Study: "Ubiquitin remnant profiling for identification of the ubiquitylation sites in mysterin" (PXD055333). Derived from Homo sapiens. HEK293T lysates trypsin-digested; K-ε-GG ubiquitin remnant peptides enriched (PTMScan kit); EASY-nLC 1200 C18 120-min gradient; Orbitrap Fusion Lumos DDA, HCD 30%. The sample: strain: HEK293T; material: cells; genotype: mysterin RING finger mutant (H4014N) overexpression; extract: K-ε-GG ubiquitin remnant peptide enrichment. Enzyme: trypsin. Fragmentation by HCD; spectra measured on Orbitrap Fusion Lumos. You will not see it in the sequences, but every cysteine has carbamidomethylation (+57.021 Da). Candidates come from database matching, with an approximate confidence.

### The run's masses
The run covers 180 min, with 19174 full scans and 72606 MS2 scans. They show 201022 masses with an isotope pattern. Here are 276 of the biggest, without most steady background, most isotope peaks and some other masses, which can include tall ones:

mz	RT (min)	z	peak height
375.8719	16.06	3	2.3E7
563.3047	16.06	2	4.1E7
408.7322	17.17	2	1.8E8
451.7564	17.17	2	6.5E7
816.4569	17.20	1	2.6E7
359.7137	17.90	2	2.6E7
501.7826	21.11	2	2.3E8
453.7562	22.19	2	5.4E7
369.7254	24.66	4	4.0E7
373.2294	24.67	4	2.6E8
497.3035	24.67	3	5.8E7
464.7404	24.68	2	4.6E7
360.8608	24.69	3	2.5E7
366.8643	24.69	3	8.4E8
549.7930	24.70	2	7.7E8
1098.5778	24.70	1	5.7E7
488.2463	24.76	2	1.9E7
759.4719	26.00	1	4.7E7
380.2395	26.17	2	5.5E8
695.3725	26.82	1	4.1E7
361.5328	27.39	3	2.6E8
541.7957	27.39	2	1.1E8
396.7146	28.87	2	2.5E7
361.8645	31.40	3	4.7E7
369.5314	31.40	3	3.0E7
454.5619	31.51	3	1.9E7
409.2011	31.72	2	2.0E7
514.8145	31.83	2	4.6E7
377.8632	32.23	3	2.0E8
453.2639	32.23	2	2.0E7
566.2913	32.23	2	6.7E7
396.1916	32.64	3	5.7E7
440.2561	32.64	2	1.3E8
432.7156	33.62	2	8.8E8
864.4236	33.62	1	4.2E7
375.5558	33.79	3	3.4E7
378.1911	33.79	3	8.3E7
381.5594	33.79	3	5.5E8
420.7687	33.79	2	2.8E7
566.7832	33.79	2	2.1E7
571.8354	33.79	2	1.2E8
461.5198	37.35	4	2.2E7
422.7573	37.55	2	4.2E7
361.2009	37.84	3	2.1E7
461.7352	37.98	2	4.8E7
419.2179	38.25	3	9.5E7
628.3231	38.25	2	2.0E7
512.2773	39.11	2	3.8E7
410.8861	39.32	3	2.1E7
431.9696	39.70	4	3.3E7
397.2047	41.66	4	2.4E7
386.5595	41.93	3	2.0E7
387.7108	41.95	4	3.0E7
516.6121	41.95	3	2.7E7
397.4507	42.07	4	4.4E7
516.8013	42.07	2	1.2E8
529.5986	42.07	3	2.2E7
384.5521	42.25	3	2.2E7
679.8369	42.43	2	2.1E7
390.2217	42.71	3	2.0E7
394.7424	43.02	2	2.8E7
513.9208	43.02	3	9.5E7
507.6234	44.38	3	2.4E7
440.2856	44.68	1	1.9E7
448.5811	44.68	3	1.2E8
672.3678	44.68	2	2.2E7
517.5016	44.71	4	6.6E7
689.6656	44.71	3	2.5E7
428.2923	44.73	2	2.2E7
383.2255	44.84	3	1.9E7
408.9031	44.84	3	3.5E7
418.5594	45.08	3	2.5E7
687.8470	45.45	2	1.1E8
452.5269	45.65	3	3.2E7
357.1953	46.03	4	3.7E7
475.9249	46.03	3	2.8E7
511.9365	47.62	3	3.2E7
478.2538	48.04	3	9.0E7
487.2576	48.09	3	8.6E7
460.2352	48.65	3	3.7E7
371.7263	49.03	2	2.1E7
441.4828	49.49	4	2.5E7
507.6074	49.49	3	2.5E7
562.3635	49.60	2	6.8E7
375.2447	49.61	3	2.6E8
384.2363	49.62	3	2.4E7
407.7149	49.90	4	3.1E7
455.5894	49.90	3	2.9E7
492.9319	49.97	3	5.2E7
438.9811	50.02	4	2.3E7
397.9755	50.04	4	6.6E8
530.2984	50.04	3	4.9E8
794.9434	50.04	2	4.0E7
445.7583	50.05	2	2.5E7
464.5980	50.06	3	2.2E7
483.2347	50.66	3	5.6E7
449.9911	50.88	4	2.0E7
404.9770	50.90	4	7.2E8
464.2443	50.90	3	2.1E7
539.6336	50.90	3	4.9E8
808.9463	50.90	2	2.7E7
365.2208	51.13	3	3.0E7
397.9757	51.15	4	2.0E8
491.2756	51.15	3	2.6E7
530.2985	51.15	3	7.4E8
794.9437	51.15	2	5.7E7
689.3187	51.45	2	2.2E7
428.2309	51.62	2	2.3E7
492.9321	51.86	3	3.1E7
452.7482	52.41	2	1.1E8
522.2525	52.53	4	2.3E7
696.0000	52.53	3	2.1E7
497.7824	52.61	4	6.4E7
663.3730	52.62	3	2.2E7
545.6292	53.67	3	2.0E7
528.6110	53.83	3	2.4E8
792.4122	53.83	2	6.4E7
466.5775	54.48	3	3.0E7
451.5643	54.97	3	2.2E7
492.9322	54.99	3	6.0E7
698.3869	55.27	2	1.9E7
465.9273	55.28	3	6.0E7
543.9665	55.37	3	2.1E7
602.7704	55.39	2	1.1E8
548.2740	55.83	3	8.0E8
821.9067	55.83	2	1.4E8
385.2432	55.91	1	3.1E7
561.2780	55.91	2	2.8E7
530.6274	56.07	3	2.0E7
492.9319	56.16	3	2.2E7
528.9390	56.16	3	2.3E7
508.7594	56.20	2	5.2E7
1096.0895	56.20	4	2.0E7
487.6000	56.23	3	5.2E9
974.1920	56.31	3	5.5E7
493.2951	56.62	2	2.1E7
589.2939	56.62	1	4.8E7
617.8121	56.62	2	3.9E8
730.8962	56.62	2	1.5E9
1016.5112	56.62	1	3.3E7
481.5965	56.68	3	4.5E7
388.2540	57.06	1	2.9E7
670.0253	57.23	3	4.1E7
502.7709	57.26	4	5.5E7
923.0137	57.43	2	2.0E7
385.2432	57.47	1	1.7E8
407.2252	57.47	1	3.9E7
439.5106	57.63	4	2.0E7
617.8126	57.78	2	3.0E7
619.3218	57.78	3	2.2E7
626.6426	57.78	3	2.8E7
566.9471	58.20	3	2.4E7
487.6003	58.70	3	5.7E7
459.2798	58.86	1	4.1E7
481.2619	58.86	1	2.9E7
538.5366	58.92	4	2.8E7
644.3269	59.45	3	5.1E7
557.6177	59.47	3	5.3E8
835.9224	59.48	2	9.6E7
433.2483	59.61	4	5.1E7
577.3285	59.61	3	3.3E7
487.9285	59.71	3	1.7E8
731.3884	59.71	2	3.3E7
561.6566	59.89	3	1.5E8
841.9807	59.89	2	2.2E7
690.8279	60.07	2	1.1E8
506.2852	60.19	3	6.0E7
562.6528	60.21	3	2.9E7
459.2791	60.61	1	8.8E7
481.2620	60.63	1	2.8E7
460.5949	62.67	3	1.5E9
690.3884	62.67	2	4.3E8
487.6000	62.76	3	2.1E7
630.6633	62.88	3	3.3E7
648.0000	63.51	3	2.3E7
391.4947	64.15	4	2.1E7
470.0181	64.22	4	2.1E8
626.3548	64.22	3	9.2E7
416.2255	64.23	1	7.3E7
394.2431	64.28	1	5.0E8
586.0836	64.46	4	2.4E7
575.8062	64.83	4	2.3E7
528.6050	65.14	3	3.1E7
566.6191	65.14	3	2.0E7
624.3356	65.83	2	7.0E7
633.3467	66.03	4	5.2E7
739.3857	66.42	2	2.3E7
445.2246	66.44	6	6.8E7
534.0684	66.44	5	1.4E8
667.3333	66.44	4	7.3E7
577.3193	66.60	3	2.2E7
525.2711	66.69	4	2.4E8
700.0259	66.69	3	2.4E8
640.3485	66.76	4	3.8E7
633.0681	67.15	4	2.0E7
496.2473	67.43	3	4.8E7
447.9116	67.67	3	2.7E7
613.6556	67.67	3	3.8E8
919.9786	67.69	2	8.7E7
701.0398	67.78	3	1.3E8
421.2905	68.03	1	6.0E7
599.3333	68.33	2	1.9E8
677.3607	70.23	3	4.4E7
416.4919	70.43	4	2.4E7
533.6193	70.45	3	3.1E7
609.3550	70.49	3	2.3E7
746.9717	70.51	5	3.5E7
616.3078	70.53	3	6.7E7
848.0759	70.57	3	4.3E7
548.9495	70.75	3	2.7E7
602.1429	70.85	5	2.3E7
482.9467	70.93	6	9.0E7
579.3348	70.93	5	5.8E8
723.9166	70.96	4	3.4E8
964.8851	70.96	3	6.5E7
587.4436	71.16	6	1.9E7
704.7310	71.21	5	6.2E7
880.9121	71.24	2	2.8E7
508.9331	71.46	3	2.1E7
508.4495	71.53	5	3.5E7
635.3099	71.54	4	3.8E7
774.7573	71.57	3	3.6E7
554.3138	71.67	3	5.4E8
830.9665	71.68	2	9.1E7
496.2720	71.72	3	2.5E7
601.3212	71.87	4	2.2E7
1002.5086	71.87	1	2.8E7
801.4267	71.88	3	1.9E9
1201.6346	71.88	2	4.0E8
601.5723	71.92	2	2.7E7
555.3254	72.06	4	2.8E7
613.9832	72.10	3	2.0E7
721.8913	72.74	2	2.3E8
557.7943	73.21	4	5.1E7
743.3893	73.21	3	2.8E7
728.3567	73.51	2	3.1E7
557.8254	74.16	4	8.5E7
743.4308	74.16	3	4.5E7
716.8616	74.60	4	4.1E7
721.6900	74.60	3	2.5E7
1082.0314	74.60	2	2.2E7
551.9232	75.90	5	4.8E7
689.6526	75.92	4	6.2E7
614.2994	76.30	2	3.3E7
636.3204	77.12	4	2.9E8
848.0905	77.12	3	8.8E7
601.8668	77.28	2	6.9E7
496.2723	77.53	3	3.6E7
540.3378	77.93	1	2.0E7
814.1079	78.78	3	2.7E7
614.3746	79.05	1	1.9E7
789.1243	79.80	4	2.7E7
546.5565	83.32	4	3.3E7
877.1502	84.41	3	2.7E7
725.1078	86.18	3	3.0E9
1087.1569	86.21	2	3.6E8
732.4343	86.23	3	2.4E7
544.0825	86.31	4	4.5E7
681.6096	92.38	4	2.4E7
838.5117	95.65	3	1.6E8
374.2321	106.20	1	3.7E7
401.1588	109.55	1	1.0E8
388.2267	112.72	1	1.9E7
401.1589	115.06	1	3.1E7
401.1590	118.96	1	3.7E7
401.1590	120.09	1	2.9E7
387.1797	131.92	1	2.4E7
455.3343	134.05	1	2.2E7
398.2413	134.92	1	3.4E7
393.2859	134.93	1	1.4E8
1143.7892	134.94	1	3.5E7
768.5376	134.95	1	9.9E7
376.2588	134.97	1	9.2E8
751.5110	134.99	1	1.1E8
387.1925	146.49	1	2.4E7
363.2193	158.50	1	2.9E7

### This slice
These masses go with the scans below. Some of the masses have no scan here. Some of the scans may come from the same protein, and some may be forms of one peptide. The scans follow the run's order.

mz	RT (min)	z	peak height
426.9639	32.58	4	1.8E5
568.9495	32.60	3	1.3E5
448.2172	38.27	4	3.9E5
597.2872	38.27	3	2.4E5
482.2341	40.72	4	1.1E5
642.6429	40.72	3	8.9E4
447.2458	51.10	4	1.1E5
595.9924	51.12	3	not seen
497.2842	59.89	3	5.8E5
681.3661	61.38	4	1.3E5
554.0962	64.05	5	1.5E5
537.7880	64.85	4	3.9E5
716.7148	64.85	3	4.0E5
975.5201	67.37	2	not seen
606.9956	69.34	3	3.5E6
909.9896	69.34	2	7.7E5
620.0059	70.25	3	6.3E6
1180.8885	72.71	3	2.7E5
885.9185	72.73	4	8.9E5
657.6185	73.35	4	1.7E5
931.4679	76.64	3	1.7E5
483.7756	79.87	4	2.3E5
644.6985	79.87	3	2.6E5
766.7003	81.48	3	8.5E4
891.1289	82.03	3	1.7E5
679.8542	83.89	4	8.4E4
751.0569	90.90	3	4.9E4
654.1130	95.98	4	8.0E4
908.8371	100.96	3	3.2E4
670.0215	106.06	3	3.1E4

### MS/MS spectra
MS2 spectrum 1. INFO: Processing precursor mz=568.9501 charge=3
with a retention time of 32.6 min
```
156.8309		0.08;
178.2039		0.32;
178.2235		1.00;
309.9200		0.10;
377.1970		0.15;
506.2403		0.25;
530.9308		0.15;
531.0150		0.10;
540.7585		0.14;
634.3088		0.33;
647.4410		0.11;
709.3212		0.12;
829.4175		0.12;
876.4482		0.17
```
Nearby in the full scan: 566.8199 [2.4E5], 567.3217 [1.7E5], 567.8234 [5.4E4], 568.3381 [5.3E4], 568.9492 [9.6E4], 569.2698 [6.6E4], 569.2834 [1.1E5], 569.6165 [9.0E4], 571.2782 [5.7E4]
Explained peaks: y3 = 377.1970, y4 = 506.2403, y5 = 634.3088, b7 = 829.4175, y6 = 876.4482
Proposed peptide: KQEESVQK[+114.0429]QEAMR (confidence 0.90)

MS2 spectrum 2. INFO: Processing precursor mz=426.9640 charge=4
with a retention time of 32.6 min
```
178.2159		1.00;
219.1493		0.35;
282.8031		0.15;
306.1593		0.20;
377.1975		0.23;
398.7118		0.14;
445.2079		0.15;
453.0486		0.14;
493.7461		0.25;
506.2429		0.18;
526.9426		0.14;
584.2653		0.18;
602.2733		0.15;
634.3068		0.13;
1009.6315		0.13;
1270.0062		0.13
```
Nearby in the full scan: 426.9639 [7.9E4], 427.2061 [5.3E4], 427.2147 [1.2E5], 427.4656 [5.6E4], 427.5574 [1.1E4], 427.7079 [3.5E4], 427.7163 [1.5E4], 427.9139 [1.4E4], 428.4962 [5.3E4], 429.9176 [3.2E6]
The same neutral mass as scan 1, at another charge and at about the same time. Recurring here: that scan's y3, y4 and y5.
Explained peaks: y2 = 306.1593, y3 = 377.1975, y7-H2O++ = 493.7461, y4 = 506.2429, b5-H2O = 584.2653, b5 = 602.2733, y5 = 634.3068
Proposed peptide: KQEESVQK[+114.0429]QEAMR (confidence 0.85)

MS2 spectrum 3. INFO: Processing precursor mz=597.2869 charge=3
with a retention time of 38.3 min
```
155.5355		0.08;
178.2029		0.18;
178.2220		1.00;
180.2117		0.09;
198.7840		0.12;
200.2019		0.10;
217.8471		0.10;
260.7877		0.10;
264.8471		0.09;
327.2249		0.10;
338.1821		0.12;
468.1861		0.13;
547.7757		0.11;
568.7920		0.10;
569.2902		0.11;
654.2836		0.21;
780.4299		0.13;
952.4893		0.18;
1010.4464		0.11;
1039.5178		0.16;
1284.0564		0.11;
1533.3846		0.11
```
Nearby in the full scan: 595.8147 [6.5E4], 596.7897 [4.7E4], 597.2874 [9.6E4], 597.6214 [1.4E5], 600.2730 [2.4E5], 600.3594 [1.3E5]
Explained peaks: y2 = 338.1821, internal HSQD = 468.1861, y9++ = 568.7920, y9++ isotope = 569.2902, b6 = 654.2836, y5 = 780.4299, y7 = 952.4893, y8 = 1039.5178
Proposed peptide: SVHSQDPSGDSK[+114.0429]LYR (confidence 0.90)

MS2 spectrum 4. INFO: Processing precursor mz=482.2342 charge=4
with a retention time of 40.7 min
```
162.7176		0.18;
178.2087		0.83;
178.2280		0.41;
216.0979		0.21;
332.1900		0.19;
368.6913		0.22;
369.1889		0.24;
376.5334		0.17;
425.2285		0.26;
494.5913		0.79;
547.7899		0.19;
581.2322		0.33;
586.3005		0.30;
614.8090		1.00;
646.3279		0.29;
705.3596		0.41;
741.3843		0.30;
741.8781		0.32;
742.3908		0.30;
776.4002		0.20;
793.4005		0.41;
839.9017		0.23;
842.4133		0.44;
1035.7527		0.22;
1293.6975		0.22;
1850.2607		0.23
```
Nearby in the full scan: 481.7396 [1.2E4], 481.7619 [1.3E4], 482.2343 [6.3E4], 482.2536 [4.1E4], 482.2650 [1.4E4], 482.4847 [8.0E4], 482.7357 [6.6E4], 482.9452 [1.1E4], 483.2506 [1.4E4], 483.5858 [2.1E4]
Explained peaks: b2 = 216.0979, y3 = 332.1900, y13+++ = 494.5913, b6-H2O = 581.2322, y9++ = 586.3005, y10++ = 614.8090, y6 = 705.3596, y13++ = 741.3843, y7 = 842.4133
Proposed peptide: NTNDPGVGSK[+114.0429]HLMEGQK (confidence 0.90)

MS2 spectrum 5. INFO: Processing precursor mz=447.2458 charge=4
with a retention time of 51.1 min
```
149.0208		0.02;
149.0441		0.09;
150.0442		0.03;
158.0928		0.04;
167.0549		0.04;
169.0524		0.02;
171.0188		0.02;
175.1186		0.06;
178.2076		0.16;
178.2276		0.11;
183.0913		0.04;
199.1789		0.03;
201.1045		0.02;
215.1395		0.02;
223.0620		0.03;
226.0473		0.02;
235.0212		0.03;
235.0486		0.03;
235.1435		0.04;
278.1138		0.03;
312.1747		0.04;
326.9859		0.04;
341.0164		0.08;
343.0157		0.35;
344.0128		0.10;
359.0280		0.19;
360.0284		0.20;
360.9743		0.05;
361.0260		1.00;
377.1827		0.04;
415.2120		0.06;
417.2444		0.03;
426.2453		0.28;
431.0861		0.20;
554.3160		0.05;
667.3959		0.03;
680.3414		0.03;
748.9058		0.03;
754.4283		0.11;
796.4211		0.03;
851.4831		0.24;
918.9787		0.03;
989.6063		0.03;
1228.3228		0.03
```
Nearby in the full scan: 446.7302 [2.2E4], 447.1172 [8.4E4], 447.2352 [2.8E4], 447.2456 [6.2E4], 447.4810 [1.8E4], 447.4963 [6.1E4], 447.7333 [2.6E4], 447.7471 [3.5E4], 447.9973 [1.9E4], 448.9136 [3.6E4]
Explained peaks: y1-NH3 = 158.0928, y1 = 175.1186, a2 = 235.1435, y2 = 312.1747, b3 = 377.1827, y6-H2O++ = 417.2444, y6++ = 426.2453, y3 = 554.3160, y4 = 667.3959, y5 = 754.4283, y6 = 851.4831
Proposed peptide: VYNASSTIVPSLK[+114.0429]HR (confidence 0.99)

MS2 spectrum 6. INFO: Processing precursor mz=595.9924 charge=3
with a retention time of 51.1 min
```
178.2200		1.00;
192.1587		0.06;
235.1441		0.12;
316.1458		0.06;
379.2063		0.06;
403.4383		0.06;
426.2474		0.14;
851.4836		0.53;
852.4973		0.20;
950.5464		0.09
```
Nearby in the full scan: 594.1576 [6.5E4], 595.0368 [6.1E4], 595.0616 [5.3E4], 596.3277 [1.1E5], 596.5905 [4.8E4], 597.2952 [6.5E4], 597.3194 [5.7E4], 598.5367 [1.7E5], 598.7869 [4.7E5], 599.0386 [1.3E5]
Explained peaks: a2 = 235.1441, y6++ = 426.2474, y6 = 851.4836, y7 = 950.5464
Proposed peptide: VYNASSTIVPSLK[+114.0429]HR (confidence 0.60)

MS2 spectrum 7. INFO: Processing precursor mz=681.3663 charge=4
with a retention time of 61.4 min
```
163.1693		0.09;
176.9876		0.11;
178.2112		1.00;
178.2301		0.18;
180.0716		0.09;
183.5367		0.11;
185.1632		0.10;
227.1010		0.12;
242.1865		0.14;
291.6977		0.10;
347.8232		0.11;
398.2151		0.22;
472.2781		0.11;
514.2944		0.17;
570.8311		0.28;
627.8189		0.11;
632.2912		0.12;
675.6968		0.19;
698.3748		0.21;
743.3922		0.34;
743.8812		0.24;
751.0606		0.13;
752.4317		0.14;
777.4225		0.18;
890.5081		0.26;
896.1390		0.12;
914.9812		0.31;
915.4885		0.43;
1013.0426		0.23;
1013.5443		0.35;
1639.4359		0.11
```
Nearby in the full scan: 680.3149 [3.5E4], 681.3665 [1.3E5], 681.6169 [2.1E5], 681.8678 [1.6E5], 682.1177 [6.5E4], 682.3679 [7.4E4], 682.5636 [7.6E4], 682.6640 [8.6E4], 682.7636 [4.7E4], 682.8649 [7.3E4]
Explained peaks: internal PE = 227.1010, b2 = 242.1865, b7++ = 398.2151, b4 = 472.2781, y8++ = 514.2944, y9++ = 570.8311, y16+++ = 675.6968, b6 = 698.3748, y12++ = 743.3922, y18+++ = 751.0606, y6 = 777.4225, y7 = 890.5081, y14++ = 914.9812, y14++ isotope = 915.4885, y16++ = 1013.0426, y16++ isotope = 1013.5443
Proposed peptide: LKETPEPVTK[+114.0429]TEDIHLFQQQVK (confidence 0.90)

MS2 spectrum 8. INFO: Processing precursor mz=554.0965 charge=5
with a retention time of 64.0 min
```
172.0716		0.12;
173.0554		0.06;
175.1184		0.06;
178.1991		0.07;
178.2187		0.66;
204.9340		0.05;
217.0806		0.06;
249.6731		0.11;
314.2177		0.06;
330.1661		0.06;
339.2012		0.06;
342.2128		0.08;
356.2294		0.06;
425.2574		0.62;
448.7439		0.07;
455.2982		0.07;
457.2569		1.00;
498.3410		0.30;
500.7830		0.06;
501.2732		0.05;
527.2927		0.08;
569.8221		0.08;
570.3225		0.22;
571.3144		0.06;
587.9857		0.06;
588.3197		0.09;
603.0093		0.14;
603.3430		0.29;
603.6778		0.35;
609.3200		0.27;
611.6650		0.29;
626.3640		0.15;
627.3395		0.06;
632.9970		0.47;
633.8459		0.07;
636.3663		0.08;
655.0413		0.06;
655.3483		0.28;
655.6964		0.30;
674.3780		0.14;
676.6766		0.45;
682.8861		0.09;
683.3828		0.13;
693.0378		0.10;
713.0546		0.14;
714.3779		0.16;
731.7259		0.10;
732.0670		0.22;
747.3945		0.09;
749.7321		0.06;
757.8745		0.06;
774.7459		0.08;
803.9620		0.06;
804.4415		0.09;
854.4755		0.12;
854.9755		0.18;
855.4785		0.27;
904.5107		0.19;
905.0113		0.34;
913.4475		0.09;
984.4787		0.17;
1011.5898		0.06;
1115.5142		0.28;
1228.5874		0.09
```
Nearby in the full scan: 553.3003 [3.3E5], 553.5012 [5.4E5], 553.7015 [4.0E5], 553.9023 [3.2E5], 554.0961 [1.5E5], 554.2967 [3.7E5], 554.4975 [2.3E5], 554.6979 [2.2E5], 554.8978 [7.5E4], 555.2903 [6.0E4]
Explained peaks: b2 = 172.0716, y1 = 175.1184, internal DTL = 330.1661, y8-CH4SO++ = 425.2574, y8-NH3++ = 448.7439, internal IK[+114.0429]V = 455.2982, y8++ = 457.2569, b4 = 527.2927, y10++ = 571.3144, y16+++ = 609.3200, b5 = 626.3640, y17+++ = 632.9970, y18+++ = 676.6766, y19+++ = 714.3779, y20+++ = 747.3945
Proposed peptide: GNIK[+114.0429]VLMATNRPDTLDPALM[+15.9949]RPGR (confidence 0.90)

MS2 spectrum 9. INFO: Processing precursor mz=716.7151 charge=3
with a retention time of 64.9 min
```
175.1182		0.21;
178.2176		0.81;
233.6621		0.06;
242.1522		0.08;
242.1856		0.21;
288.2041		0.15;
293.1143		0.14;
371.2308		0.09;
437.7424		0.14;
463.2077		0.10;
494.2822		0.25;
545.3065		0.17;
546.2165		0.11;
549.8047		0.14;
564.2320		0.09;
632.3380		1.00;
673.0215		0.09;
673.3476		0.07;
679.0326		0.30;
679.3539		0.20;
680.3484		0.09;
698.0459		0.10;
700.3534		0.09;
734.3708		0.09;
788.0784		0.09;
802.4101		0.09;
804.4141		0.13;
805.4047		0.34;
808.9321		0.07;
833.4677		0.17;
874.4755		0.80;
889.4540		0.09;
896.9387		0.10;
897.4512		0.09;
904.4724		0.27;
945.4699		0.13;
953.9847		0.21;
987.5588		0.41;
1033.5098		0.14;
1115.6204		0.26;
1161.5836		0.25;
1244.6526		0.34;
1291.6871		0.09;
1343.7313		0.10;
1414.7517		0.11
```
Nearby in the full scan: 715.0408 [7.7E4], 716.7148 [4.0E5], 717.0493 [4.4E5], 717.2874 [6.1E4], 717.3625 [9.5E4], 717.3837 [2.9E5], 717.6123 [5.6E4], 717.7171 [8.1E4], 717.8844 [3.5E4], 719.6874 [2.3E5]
Explained peaks: y1 = 175.1182, internal QL = 242.1522, b2 = 242.1856, y2 = 288.2041, internal EY = 293.1143, b3 = 371.2308, y6++ = 437.7424, y7++ = 494.2822, y4 = 545.3065, y8-NH3++ = 549.8047, y5 = 632.3380, b6 = 734.3708, b13++ = 802.4101, b7 = 805.4047, y6 = 874.4755, y14++ = 889.4540, b8 = 904.4724, y15-NH3++ = 945.4699, y15++ = 953.9847, y7 = 987.5588, b9 = 1033.5098, y8 = 1115.6204, b10 = 1161.5836, y9 = 1244.6526, y10 = 1343.7313, y11 = 1414.7517
Proposed peptide: LKEYEAAVEQLK[+114.0429]SEQIR (confidence 0.99)

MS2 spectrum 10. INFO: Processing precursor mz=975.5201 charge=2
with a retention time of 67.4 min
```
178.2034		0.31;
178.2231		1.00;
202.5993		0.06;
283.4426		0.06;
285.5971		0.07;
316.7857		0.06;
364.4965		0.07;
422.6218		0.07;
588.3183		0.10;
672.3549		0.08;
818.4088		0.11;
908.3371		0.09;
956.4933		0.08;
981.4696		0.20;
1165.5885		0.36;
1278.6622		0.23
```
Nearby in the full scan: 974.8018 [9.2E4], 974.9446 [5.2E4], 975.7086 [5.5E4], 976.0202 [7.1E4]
Explained peaks: y5 = 588.3183, b6 = 672.3549, y7 = 818.4088, y8 = 981.4696, y10 = 1165.5885, y11 = 1278.6622
Proposed peptide: VASATK[+114.0429]IALYETPTGWK (confidence 0.90)

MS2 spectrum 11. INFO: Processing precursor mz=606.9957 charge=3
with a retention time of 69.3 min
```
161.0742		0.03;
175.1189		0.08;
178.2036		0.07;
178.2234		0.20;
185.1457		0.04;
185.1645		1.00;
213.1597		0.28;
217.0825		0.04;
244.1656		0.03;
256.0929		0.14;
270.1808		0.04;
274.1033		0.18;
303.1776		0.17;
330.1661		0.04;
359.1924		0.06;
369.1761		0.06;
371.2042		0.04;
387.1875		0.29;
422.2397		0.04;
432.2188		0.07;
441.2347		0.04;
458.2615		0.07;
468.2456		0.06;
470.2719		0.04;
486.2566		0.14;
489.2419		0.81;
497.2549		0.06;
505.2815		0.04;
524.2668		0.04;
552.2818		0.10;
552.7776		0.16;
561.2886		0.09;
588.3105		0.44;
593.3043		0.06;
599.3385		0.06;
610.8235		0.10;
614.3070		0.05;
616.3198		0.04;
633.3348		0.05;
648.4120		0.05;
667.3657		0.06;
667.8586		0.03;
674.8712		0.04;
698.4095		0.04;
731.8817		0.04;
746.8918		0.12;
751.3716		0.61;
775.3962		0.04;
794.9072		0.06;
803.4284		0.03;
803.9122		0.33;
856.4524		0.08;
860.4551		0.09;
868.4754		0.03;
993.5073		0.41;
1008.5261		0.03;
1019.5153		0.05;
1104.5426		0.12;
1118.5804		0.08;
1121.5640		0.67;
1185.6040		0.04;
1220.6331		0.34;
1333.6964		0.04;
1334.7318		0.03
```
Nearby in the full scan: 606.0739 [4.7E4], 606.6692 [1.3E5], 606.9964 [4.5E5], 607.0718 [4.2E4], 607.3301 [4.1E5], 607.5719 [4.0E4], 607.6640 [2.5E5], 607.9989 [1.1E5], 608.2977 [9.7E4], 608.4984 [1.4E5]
Explained peaks: y1 = 175.1189, a2 = 185.1645, b2 = 213.1597, internal SE = 217.0825, internal GSE-H2O = 256.0929, b3 = 270.1808, internal GSE = 274.1033, y3 = 303.1776, internal SEL = 330.1661, internal QK[+114.0429] = 371.2042, internal IGSE = 387.1875, y4 = 432.2188, a5 = 458.2615, b5-H2O = 468.2456, internal VQK[+114.0429] = 470.2719, b5 = 486.2566, y5 = 489.2419, y8++ = 497.2549, y9-H2O++ = 552.2818, y9-NH3++ = 552.7776, y9++ = 561.2886, y6 = 588.3105, b6 = 599.3385, y10++ = 610.8235, internal VQK[+114.0429]Y = 633.3348, y11++ = 667.3657, b7 = 698.4095, y12++ = 731.8817, y7 = 751.3716, y13++ = 775.3962, y14-H2O++ = 794.9072, y14++ = 803.9122, y15++ = 860.4551, y8 = 993.5073, y9-NH3 = 1104.5426, y9 = 1121.5640, y10 = 1220.6331
Proposed peptide: VIGSELVQK[+114.0429]YVGEGAR (confidence 0.99)

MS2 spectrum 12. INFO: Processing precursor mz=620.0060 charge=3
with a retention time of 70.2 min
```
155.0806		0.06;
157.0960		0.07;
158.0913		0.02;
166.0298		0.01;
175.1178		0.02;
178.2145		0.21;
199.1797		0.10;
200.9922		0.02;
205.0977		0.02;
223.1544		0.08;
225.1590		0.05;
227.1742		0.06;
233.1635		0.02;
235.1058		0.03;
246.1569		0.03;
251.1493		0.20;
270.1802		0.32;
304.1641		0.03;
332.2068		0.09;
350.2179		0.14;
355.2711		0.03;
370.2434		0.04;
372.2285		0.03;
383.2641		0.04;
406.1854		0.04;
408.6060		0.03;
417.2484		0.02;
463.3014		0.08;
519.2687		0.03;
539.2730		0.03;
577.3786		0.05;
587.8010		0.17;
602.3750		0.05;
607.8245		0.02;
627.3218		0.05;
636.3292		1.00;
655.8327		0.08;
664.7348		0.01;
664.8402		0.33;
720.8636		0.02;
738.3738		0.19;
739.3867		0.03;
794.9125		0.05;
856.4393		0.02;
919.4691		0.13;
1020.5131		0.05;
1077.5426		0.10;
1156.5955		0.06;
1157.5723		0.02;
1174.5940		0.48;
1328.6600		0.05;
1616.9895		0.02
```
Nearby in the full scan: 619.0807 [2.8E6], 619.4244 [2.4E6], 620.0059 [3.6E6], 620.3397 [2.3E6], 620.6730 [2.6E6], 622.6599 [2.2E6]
Explained peaks: internal GP = 155.0806, b2 = 157.0960, y1-NH3 = 158.0913, y1 = 175.1178, internal LL-CO = 199.1797, internal FG = 205.0977, internal LL = 227.1742, y2 = 246.1569, b3 = 270.1802, a4 = 355.2711, b4 = 383.2641, y3 = 406.1854, y4 = 519.2687, y9++ = 539.2730, y10++ = 587.8010, y11-H2O++ = 627.3218, y11++ = 636.3292, y12-H2O++ = 655.8327, y12++ = 664.8402, y13++ = 738.3738, y14++ = 794.9125, y7 = 919.4691, y8 = 1020.5131, y9 = 1077.5426, y10-H2O = 1156.5955, y10-NH3 = 1157.5723, y10 = 1174.5940, y12 = 1328.6600
Proposed peptide: GVLLFGPPGTGK[+114.0429]TLCAR (confidence 0.99)

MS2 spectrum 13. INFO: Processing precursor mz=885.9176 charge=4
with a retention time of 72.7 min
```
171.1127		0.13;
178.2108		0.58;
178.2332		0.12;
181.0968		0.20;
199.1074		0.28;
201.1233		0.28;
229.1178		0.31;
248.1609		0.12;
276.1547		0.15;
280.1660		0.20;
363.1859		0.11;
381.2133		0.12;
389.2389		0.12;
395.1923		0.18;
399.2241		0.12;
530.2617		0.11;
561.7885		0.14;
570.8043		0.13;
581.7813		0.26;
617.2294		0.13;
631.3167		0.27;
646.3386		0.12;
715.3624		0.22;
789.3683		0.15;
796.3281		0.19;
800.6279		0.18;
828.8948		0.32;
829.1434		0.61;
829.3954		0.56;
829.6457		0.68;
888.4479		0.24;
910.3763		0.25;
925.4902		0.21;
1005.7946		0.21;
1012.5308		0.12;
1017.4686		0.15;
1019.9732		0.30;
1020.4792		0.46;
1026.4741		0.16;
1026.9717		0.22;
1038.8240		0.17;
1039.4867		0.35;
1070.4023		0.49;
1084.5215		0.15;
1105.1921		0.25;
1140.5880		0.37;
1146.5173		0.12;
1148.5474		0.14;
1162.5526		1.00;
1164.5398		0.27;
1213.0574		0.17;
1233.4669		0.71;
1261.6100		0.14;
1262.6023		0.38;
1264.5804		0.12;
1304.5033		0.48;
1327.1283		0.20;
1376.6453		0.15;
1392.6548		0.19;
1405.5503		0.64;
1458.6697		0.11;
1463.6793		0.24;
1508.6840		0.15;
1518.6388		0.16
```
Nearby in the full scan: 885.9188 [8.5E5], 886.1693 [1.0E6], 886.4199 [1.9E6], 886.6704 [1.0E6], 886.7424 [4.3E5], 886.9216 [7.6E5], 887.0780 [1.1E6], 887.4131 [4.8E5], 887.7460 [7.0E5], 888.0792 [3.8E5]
Explained peaks: a2 = 201.1233, b2 = 229.1178, y2 = 276.1547, y3 = 389.2389, internal PTVT = 399.2241, internal PTVTM = 530.2617, y9++ = 581.7813, y10++ = 631.3167, y5 = 646.3386, y28++++ = 828.8948, y28++++ isotope = 829.1434, y28++++ 2nd isotope = 829.3954, y28++++ 3rd isotope = 829.6457, y25+++ = 1005.7946, b9 = 1017.4686, y17++ = 1019.9732, y17++ isotope = 1020.4792, y26+++ = 1038.8240, b18++ = 1039.4867, y19++ = 1148.5474, y9 = 1162.5526, y20++ = 1213.0574, y10 = 1261.6100, y21++ = 1262.6023, y11 = 1376.6453, y12 = 1463.6793
Proposed peptide: IDPTVTMMQVEEKPDVTYSDVGGCK[+114.0429]EQIEK (confidence 0.90)

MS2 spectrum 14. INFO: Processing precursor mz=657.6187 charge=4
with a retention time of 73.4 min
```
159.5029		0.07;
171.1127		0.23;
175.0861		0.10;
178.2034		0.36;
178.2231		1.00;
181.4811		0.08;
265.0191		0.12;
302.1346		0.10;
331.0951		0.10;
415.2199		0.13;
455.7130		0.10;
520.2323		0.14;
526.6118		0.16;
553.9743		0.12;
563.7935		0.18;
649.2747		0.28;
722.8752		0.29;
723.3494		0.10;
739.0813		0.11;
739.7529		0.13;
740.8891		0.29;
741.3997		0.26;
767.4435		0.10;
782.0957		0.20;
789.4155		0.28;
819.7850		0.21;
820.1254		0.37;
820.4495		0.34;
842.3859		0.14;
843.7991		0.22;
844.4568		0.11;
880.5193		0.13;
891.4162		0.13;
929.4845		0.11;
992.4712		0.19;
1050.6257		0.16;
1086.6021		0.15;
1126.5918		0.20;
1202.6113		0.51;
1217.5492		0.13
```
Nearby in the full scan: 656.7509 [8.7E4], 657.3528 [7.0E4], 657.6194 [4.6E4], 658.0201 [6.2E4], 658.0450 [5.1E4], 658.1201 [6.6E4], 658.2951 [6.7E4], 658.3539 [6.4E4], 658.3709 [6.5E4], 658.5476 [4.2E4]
Explained peaks: b2 = 171.1127, y13+++ = 526.6118, y8++ = 563.7935, y19+++ = 739.0813, y12++ = 740.8891, y20+++ = 782.0957, y13++ = 789.4155, y21+++ = 819.7850, y21+++ isotope = 820.1254, b10 = 1050.6257, y8 = 1126.5918
Proposed peptide: VALEGLRPTIPPGISPHVCKLMK[+114.0429] (confidence 0.50) / VALEGLRPTIPPGISPHVCK[+114.0429]LMK (confidence 0.40)

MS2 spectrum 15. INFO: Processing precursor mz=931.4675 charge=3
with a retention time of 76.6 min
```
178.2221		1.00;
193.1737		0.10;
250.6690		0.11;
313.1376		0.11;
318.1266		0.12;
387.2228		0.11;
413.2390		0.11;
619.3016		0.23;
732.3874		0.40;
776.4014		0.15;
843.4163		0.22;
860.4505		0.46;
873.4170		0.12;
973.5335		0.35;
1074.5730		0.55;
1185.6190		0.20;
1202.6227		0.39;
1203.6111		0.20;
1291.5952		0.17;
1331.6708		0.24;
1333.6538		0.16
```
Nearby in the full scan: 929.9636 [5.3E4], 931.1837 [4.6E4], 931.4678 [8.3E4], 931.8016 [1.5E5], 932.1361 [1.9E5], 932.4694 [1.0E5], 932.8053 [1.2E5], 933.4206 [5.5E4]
Explained peaks: y5 = 619.3016, y6 = 732.3874, b6 = 776.4014, y7-NH3 = 843.4163, y7 = 860.4505, b7-NH3 = 873.4170, y8 = 973.5335, b9 = 1074.5730, y10-NH3 = 1185.6190, b10 = 1202.6227, y11 = 1331.6708, b11 = 1333.6538
Proposed peptide: YAK[+114.0429]DALNLAQMQEQTLQLEQQSK (confidence 0.90)

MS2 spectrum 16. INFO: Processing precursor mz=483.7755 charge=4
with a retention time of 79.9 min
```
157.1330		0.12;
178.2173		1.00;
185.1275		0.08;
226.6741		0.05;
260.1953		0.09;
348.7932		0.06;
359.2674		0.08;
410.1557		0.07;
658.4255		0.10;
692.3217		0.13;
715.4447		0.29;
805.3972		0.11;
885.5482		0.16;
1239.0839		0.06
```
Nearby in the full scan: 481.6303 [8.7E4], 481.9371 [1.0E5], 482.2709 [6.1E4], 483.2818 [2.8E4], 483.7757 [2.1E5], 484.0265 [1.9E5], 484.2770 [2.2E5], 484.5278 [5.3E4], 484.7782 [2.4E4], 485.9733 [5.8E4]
Explained peaks: a2 = 157.1330, b2 = 185.1275, y2 = 260.1953, y3 = 359.2674, y5 = 715.4447, b7 = 805.3972, y7 = 885.5482
Proposed peptide: IATEKDFLEAVNK[+114.0429]VIK (confidence 0.90)

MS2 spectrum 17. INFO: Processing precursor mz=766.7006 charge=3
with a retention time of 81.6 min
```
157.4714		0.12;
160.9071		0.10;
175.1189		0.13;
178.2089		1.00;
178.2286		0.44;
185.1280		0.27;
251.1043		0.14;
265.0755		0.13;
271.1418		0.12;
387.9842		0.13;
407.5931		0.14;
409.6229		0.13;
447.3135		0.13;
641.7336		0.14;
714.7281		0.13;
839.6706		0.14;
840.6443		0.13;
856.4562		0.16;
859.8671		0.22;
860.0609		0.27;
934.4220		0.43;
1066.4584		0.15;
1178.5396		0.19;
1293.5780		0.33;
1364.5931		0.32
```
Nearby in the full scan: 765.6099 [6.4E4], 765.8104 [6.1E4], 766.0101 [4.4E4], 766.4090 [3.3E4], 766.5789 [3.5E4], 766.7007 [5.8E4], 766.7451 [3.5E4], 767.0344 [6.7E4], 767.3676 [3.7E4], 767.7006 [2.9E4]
Explained peaks: y1 = 175.1189, b2 = 185.1280, y7 = 934.4220, y9 = 1178.5396, y10 = 1293.5780, y11 = 1364.5931
Proposed peptide: LAVTSYADIADLMDCGNK[+114.0429]AR (confidence 0.90)

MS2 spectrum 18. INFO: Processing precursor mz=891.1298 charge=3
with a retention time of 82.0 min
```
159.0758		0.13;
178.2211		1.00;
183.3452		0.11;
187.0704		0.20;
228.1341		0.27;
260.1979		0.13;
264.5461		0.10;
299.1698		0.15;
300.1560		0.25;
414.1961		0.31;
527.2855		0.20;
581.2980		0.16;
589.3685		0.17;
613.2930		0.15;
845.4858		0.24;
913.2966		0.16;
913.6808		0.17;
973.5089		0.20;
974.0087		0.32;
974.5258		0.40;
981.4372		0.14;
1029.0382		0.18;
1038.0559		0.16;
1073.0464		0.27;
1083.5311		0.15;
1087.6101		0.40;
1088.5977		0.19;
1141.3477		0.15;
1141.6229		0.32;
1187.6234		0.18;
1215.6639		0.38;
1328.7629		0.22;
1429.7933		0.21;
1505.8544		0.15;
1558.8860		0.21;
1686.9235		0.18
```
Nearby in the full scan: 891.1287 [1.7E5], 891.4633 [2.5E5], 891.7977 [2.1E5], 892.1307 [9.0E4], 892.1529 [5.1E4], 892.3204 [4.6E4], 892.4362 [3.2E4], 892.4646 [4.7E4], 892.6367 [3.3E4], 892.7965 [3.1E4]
Explained peaks: a2 = 159.0758, b2 = 187.0704, internal LN = 228.1341, y2 = 260.1979, internal ALN = 299.1698, b3 = 300.1560, b4 = 414.1961, b5 = 527.2855, b6-NH3 = 581.2980, y4 = 589.3685, y6 = 845.4858, y15++ = 973.5089, y15++ isotope = 974.0087, y7 = 974.5258, y16-NH3++ = 1029.0382, y17++ = 1073.0464, y8 = 1087.6101, y9 = 1215.6639, y10 = 1328.7629, y11 = 1429.7933, y13 = 1686.9235
Proposed peptide: DALNLAQMQEQTLQLEQQSK[+114.0429]LK (confidence 0.99)

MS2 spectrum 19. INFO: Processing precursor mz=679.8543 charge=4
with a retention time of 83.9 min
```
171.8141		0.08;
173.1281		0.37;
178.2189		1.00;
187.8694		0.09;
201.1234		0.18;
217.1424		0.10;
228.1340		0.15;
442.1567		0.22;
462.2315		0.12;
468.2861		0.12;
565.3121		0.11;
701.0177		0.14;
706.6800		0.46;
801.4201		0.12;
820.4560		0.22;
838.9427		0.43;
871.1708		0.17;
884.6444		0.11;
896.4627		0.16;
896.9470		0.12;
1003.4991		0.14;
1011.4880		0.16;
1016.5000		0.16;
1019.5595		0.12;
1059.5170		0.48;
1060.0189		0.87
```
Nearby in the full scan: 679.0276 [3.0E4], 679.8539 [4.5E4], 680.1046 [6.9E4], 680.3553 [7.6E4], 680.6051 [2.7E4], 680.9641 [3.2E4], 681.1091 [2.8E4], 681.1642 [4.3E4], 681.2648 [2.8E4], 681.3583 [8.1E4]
Explained peaks: a2 = 173.1281, b2 = 201.1234, internal PNDD = 442.1567, y4 = 462.2315, b5-H2O = 468.2861, y17+++ = 706.6800, y13++ = 838.9427, y14++ = 896.4627, y8 = 1019.5595, y17++ = 1059.5170, y17++ isotope = 1060.0189
Proposed peptide: SILTAIPNDDPYFHITK[+114.0429]TIEASR (confidence 0.90)

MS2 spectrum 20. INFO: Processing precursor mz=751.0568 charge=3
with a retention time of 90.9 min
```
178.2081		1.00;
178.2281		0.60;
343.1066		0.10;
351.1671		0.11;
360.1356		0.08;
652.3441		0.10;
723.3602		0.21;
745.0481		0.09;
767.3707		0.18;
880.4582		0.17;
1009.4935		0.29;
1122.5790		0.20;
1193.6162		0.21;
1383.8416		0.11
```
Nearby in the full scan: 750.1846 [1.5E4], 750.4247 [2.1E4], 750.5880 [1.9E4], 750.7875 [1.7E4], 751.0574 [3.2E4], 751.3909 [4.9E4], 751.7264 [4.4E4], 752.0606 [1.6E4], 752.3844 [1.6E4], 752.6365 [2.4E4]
Explained peaks: b3-NH3 = 343.1066, b3 = 360.1356, y5 = 652.3441, precursor-H2O+++ = 745.0481, y6 = 767.3707, y7 = 880.4582, y8 = 1009.4935, y9 = 1122.5790, y10 = 1193.6162
Proposed peptide: QACVLMIK[+114.0429]ALELDSNLYR (confidence 0.90)

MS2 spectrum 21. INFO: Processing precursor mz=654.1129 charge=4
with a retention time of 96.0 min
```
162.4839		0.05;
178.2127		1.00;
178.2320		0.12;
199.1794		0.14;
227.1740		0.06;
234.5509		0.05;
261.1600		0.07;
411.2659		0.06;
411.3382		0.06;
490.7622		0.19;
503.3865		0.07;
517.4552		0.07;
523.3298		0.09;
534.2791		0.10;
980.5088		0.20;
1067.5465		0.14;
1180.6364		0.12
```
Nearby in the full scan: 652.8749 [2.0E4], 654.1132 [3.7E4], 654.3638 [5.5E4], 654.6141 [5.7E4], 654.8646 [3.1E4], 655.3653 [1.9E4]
Explained peaks: a2 = 199.1794, b2 = 227.1740, y9++ = 490.7622, y10++ = 534.2791, y9 = 980.5088, y10 = 1067.5465, y11 = 1180.6364
Proposed peptide: LLSLVK[+114.0429]EEFLFLSPNLDSHGLK (confidence 0.60)

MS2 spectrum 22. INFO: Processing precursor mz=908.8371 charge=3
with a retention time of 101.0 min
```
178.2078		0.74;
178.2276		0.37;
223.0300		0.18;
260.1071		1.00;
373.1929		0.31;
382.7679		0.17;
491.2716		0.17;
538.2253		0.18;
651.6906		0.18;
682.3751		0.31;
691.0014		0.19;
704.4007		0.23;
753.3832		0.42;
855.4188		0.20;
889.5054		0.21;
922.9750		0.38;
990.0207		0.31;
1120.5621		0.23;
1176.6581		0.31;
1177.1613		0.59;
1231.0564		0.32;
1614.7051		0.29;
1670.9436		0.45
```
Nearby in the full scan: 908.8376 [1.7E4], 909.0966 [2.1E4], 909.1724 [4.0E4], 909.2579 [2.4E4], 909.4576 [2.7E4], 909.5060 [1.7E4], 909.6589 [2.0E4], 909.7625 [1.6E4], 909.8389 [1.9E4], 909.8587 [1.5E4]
Explained peaks: b2 = 260.1071, b3 = 373.1929, internal PTLLQE = 682.3751, y6 = 704.4007, y20++ = 1176.6581, y20++ isotope = 1177.1613, y14 = 1670.9436
Proposed peptide: MQIPTLLQEPLSNSLK[+114.0429]ISDIITR (confidence 0.60)

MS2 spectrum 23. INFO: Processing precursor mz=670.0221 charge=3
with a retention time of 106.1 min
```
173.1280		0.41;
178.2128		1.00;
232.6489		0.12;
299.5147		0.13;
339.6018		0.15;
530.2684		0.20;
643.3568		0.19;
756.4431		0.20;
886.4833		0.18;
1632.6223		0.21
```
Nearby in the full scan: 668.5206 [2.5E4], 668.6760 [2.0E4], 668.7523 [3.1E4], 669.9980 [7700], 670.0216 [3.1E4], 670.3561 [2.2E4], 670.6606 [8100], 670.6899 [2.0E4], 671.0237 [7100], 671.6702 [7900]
Explained peaks: a2 = 173.1280, y5 = 530.2684, y6 = 643.3568, y7 = 756.4431
Proposed peptide: SIFDFSALK[+114.0429]ELLSGPNR (confidence 0.60)

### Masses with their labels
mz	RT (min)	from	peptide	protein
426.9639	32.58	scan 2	KQEESVQK[+114.0429]QEAMR	ATAD3A (or a close relative)
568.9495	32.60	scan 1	KQEESVQK[+114.0429]QEAMR	ATAD3A (or a close relative)
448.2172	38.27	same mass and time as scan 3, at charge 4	SVHSQDPSGDSK[+114.0429]LYR	ZBTB33
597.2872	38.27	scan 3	SVHSQDPSGDSK[+114.0429]LYR	ZBTB33
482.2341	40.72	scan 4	NTNDPGVGSK[+114.0429]HLMEGQK	ZBTB33
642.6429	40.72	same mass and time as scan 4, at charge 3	NTNDPGVGSK[+114.0429]HLMEGQK	ZBTB33
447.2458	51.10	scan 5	VYNASSTIVPSLK[+114.0429]HR	AAAS
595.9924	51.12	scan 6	VYNASSTIVPSLK[+114.0429]HR (uncertain)	AAAS, if the peptide is right
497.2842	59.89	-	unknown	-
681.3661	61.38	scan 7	LKETPEPVTK[+114.0429]TEDIHLFQQQVK	C3orf38
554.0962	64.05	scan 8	GNIK[+114.0429]VLMATNRPDTLDPALM[+15.9949]RPGR	PSMC2
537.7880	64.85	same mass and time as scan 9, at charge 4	LKEYEAAVEQLK[+114.0429]SEQIR	ATAD3A (or a close relative)
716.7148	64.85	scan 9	LKEYEAAVEQLK[+114.0429]SEQIR	ATAD3A (or a close relative)
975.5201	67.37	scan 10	VASATK[+114.0429]IALYETPTGWK	PGM1
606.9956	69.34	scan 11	VIGSELVQK[+114.0429]YVGEGAR	PSMC2
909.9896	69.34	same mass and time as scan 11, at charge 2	VIGSELVQK[+114.0429]YVGEGAR	PSMC2
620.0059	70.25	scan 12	GVLLFGPPGTGK[+114.0429]TLCAR	PSMC2
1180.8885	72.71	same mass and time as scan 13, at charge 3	IDPTVTMMQVEEKPDVTYSDVGGCK[+114.0429]EQIEK	PSMC2
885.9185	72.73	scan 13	IDPTVTMMQVEEKPDVTYSDVGGCK[+114.0429]EQIEK	PSMC2
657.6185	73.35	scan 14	VALEGLRPTIPPGISPHVCKLMK[+114.0429] (site uncertain)	ILK
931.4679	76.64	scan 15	YAK[+114.0429]DALNLAQMQEQTLQLEQQSK	ATAD3A
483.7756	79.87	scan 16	IATEKDFLEAVNK[+114.0429]VIK	PSMC2
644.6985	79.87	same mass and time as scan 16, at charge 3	IATEKDFLEAVNK[+114.0429]VIK	PSMC2
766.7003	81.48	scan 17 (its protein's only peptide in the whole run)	LAVTSYADIADLMDCGNK[+114.0429]AR	KIF1C (rests on one peptide)
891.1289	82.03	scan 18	DALNLAQMQEQTLQLEQQSK[+114.0429]LK	ATAD3A (or a close relative)
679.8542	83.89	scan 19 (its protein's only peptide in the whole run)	SILTAIPNDDPYFHITK[+114.0429]TIEASR	COG8 (rests on one peptide)
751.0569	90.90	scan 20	QACVLMIK[+114.0429]ALELDSNLYR	MYH9
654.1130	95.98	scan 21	LLSLVK[+114.0429]EEFLFLSPNLDSHGLK (uncertain)	C3orf38, if the peptide is right
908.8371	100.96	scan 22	MQIPTLLQEPLSNSLK[+114.0429]ISDIITR (uncertain)	ZBTB33, if the peptide is right
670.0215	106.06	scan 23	SIFDFSALK[+114.0429]ELLSGPNR (uncertain)	PGM1, if the peptide is right

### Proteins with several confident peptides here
- Scans 1, 2, 9, 15 and 18: 4 peptides of ATPase family AAA domain-containing protein 3A (ATAD3A, Q9NVI7). These scans cover residues 70-109 and 158-170 of its 586 residues. 3 of the peptides could also come from a close relative.
- Scans 3 and 4: 2 peptides of Transcriptional regulator Kaiso (ZBTB33, Q86T24). These scans cover residues 398-414 and 571-585 of its 672 residues. Scan 22 may belong here too.
- Scans 8, 11, 12, 13 and 16: 5 peptides of 26S proteasome regulatory subunit 7 (PSMC2, P35998). These scans cover residues 157-186, 211-227, 240-255, 313-336 and 403-418 of its 433 residues.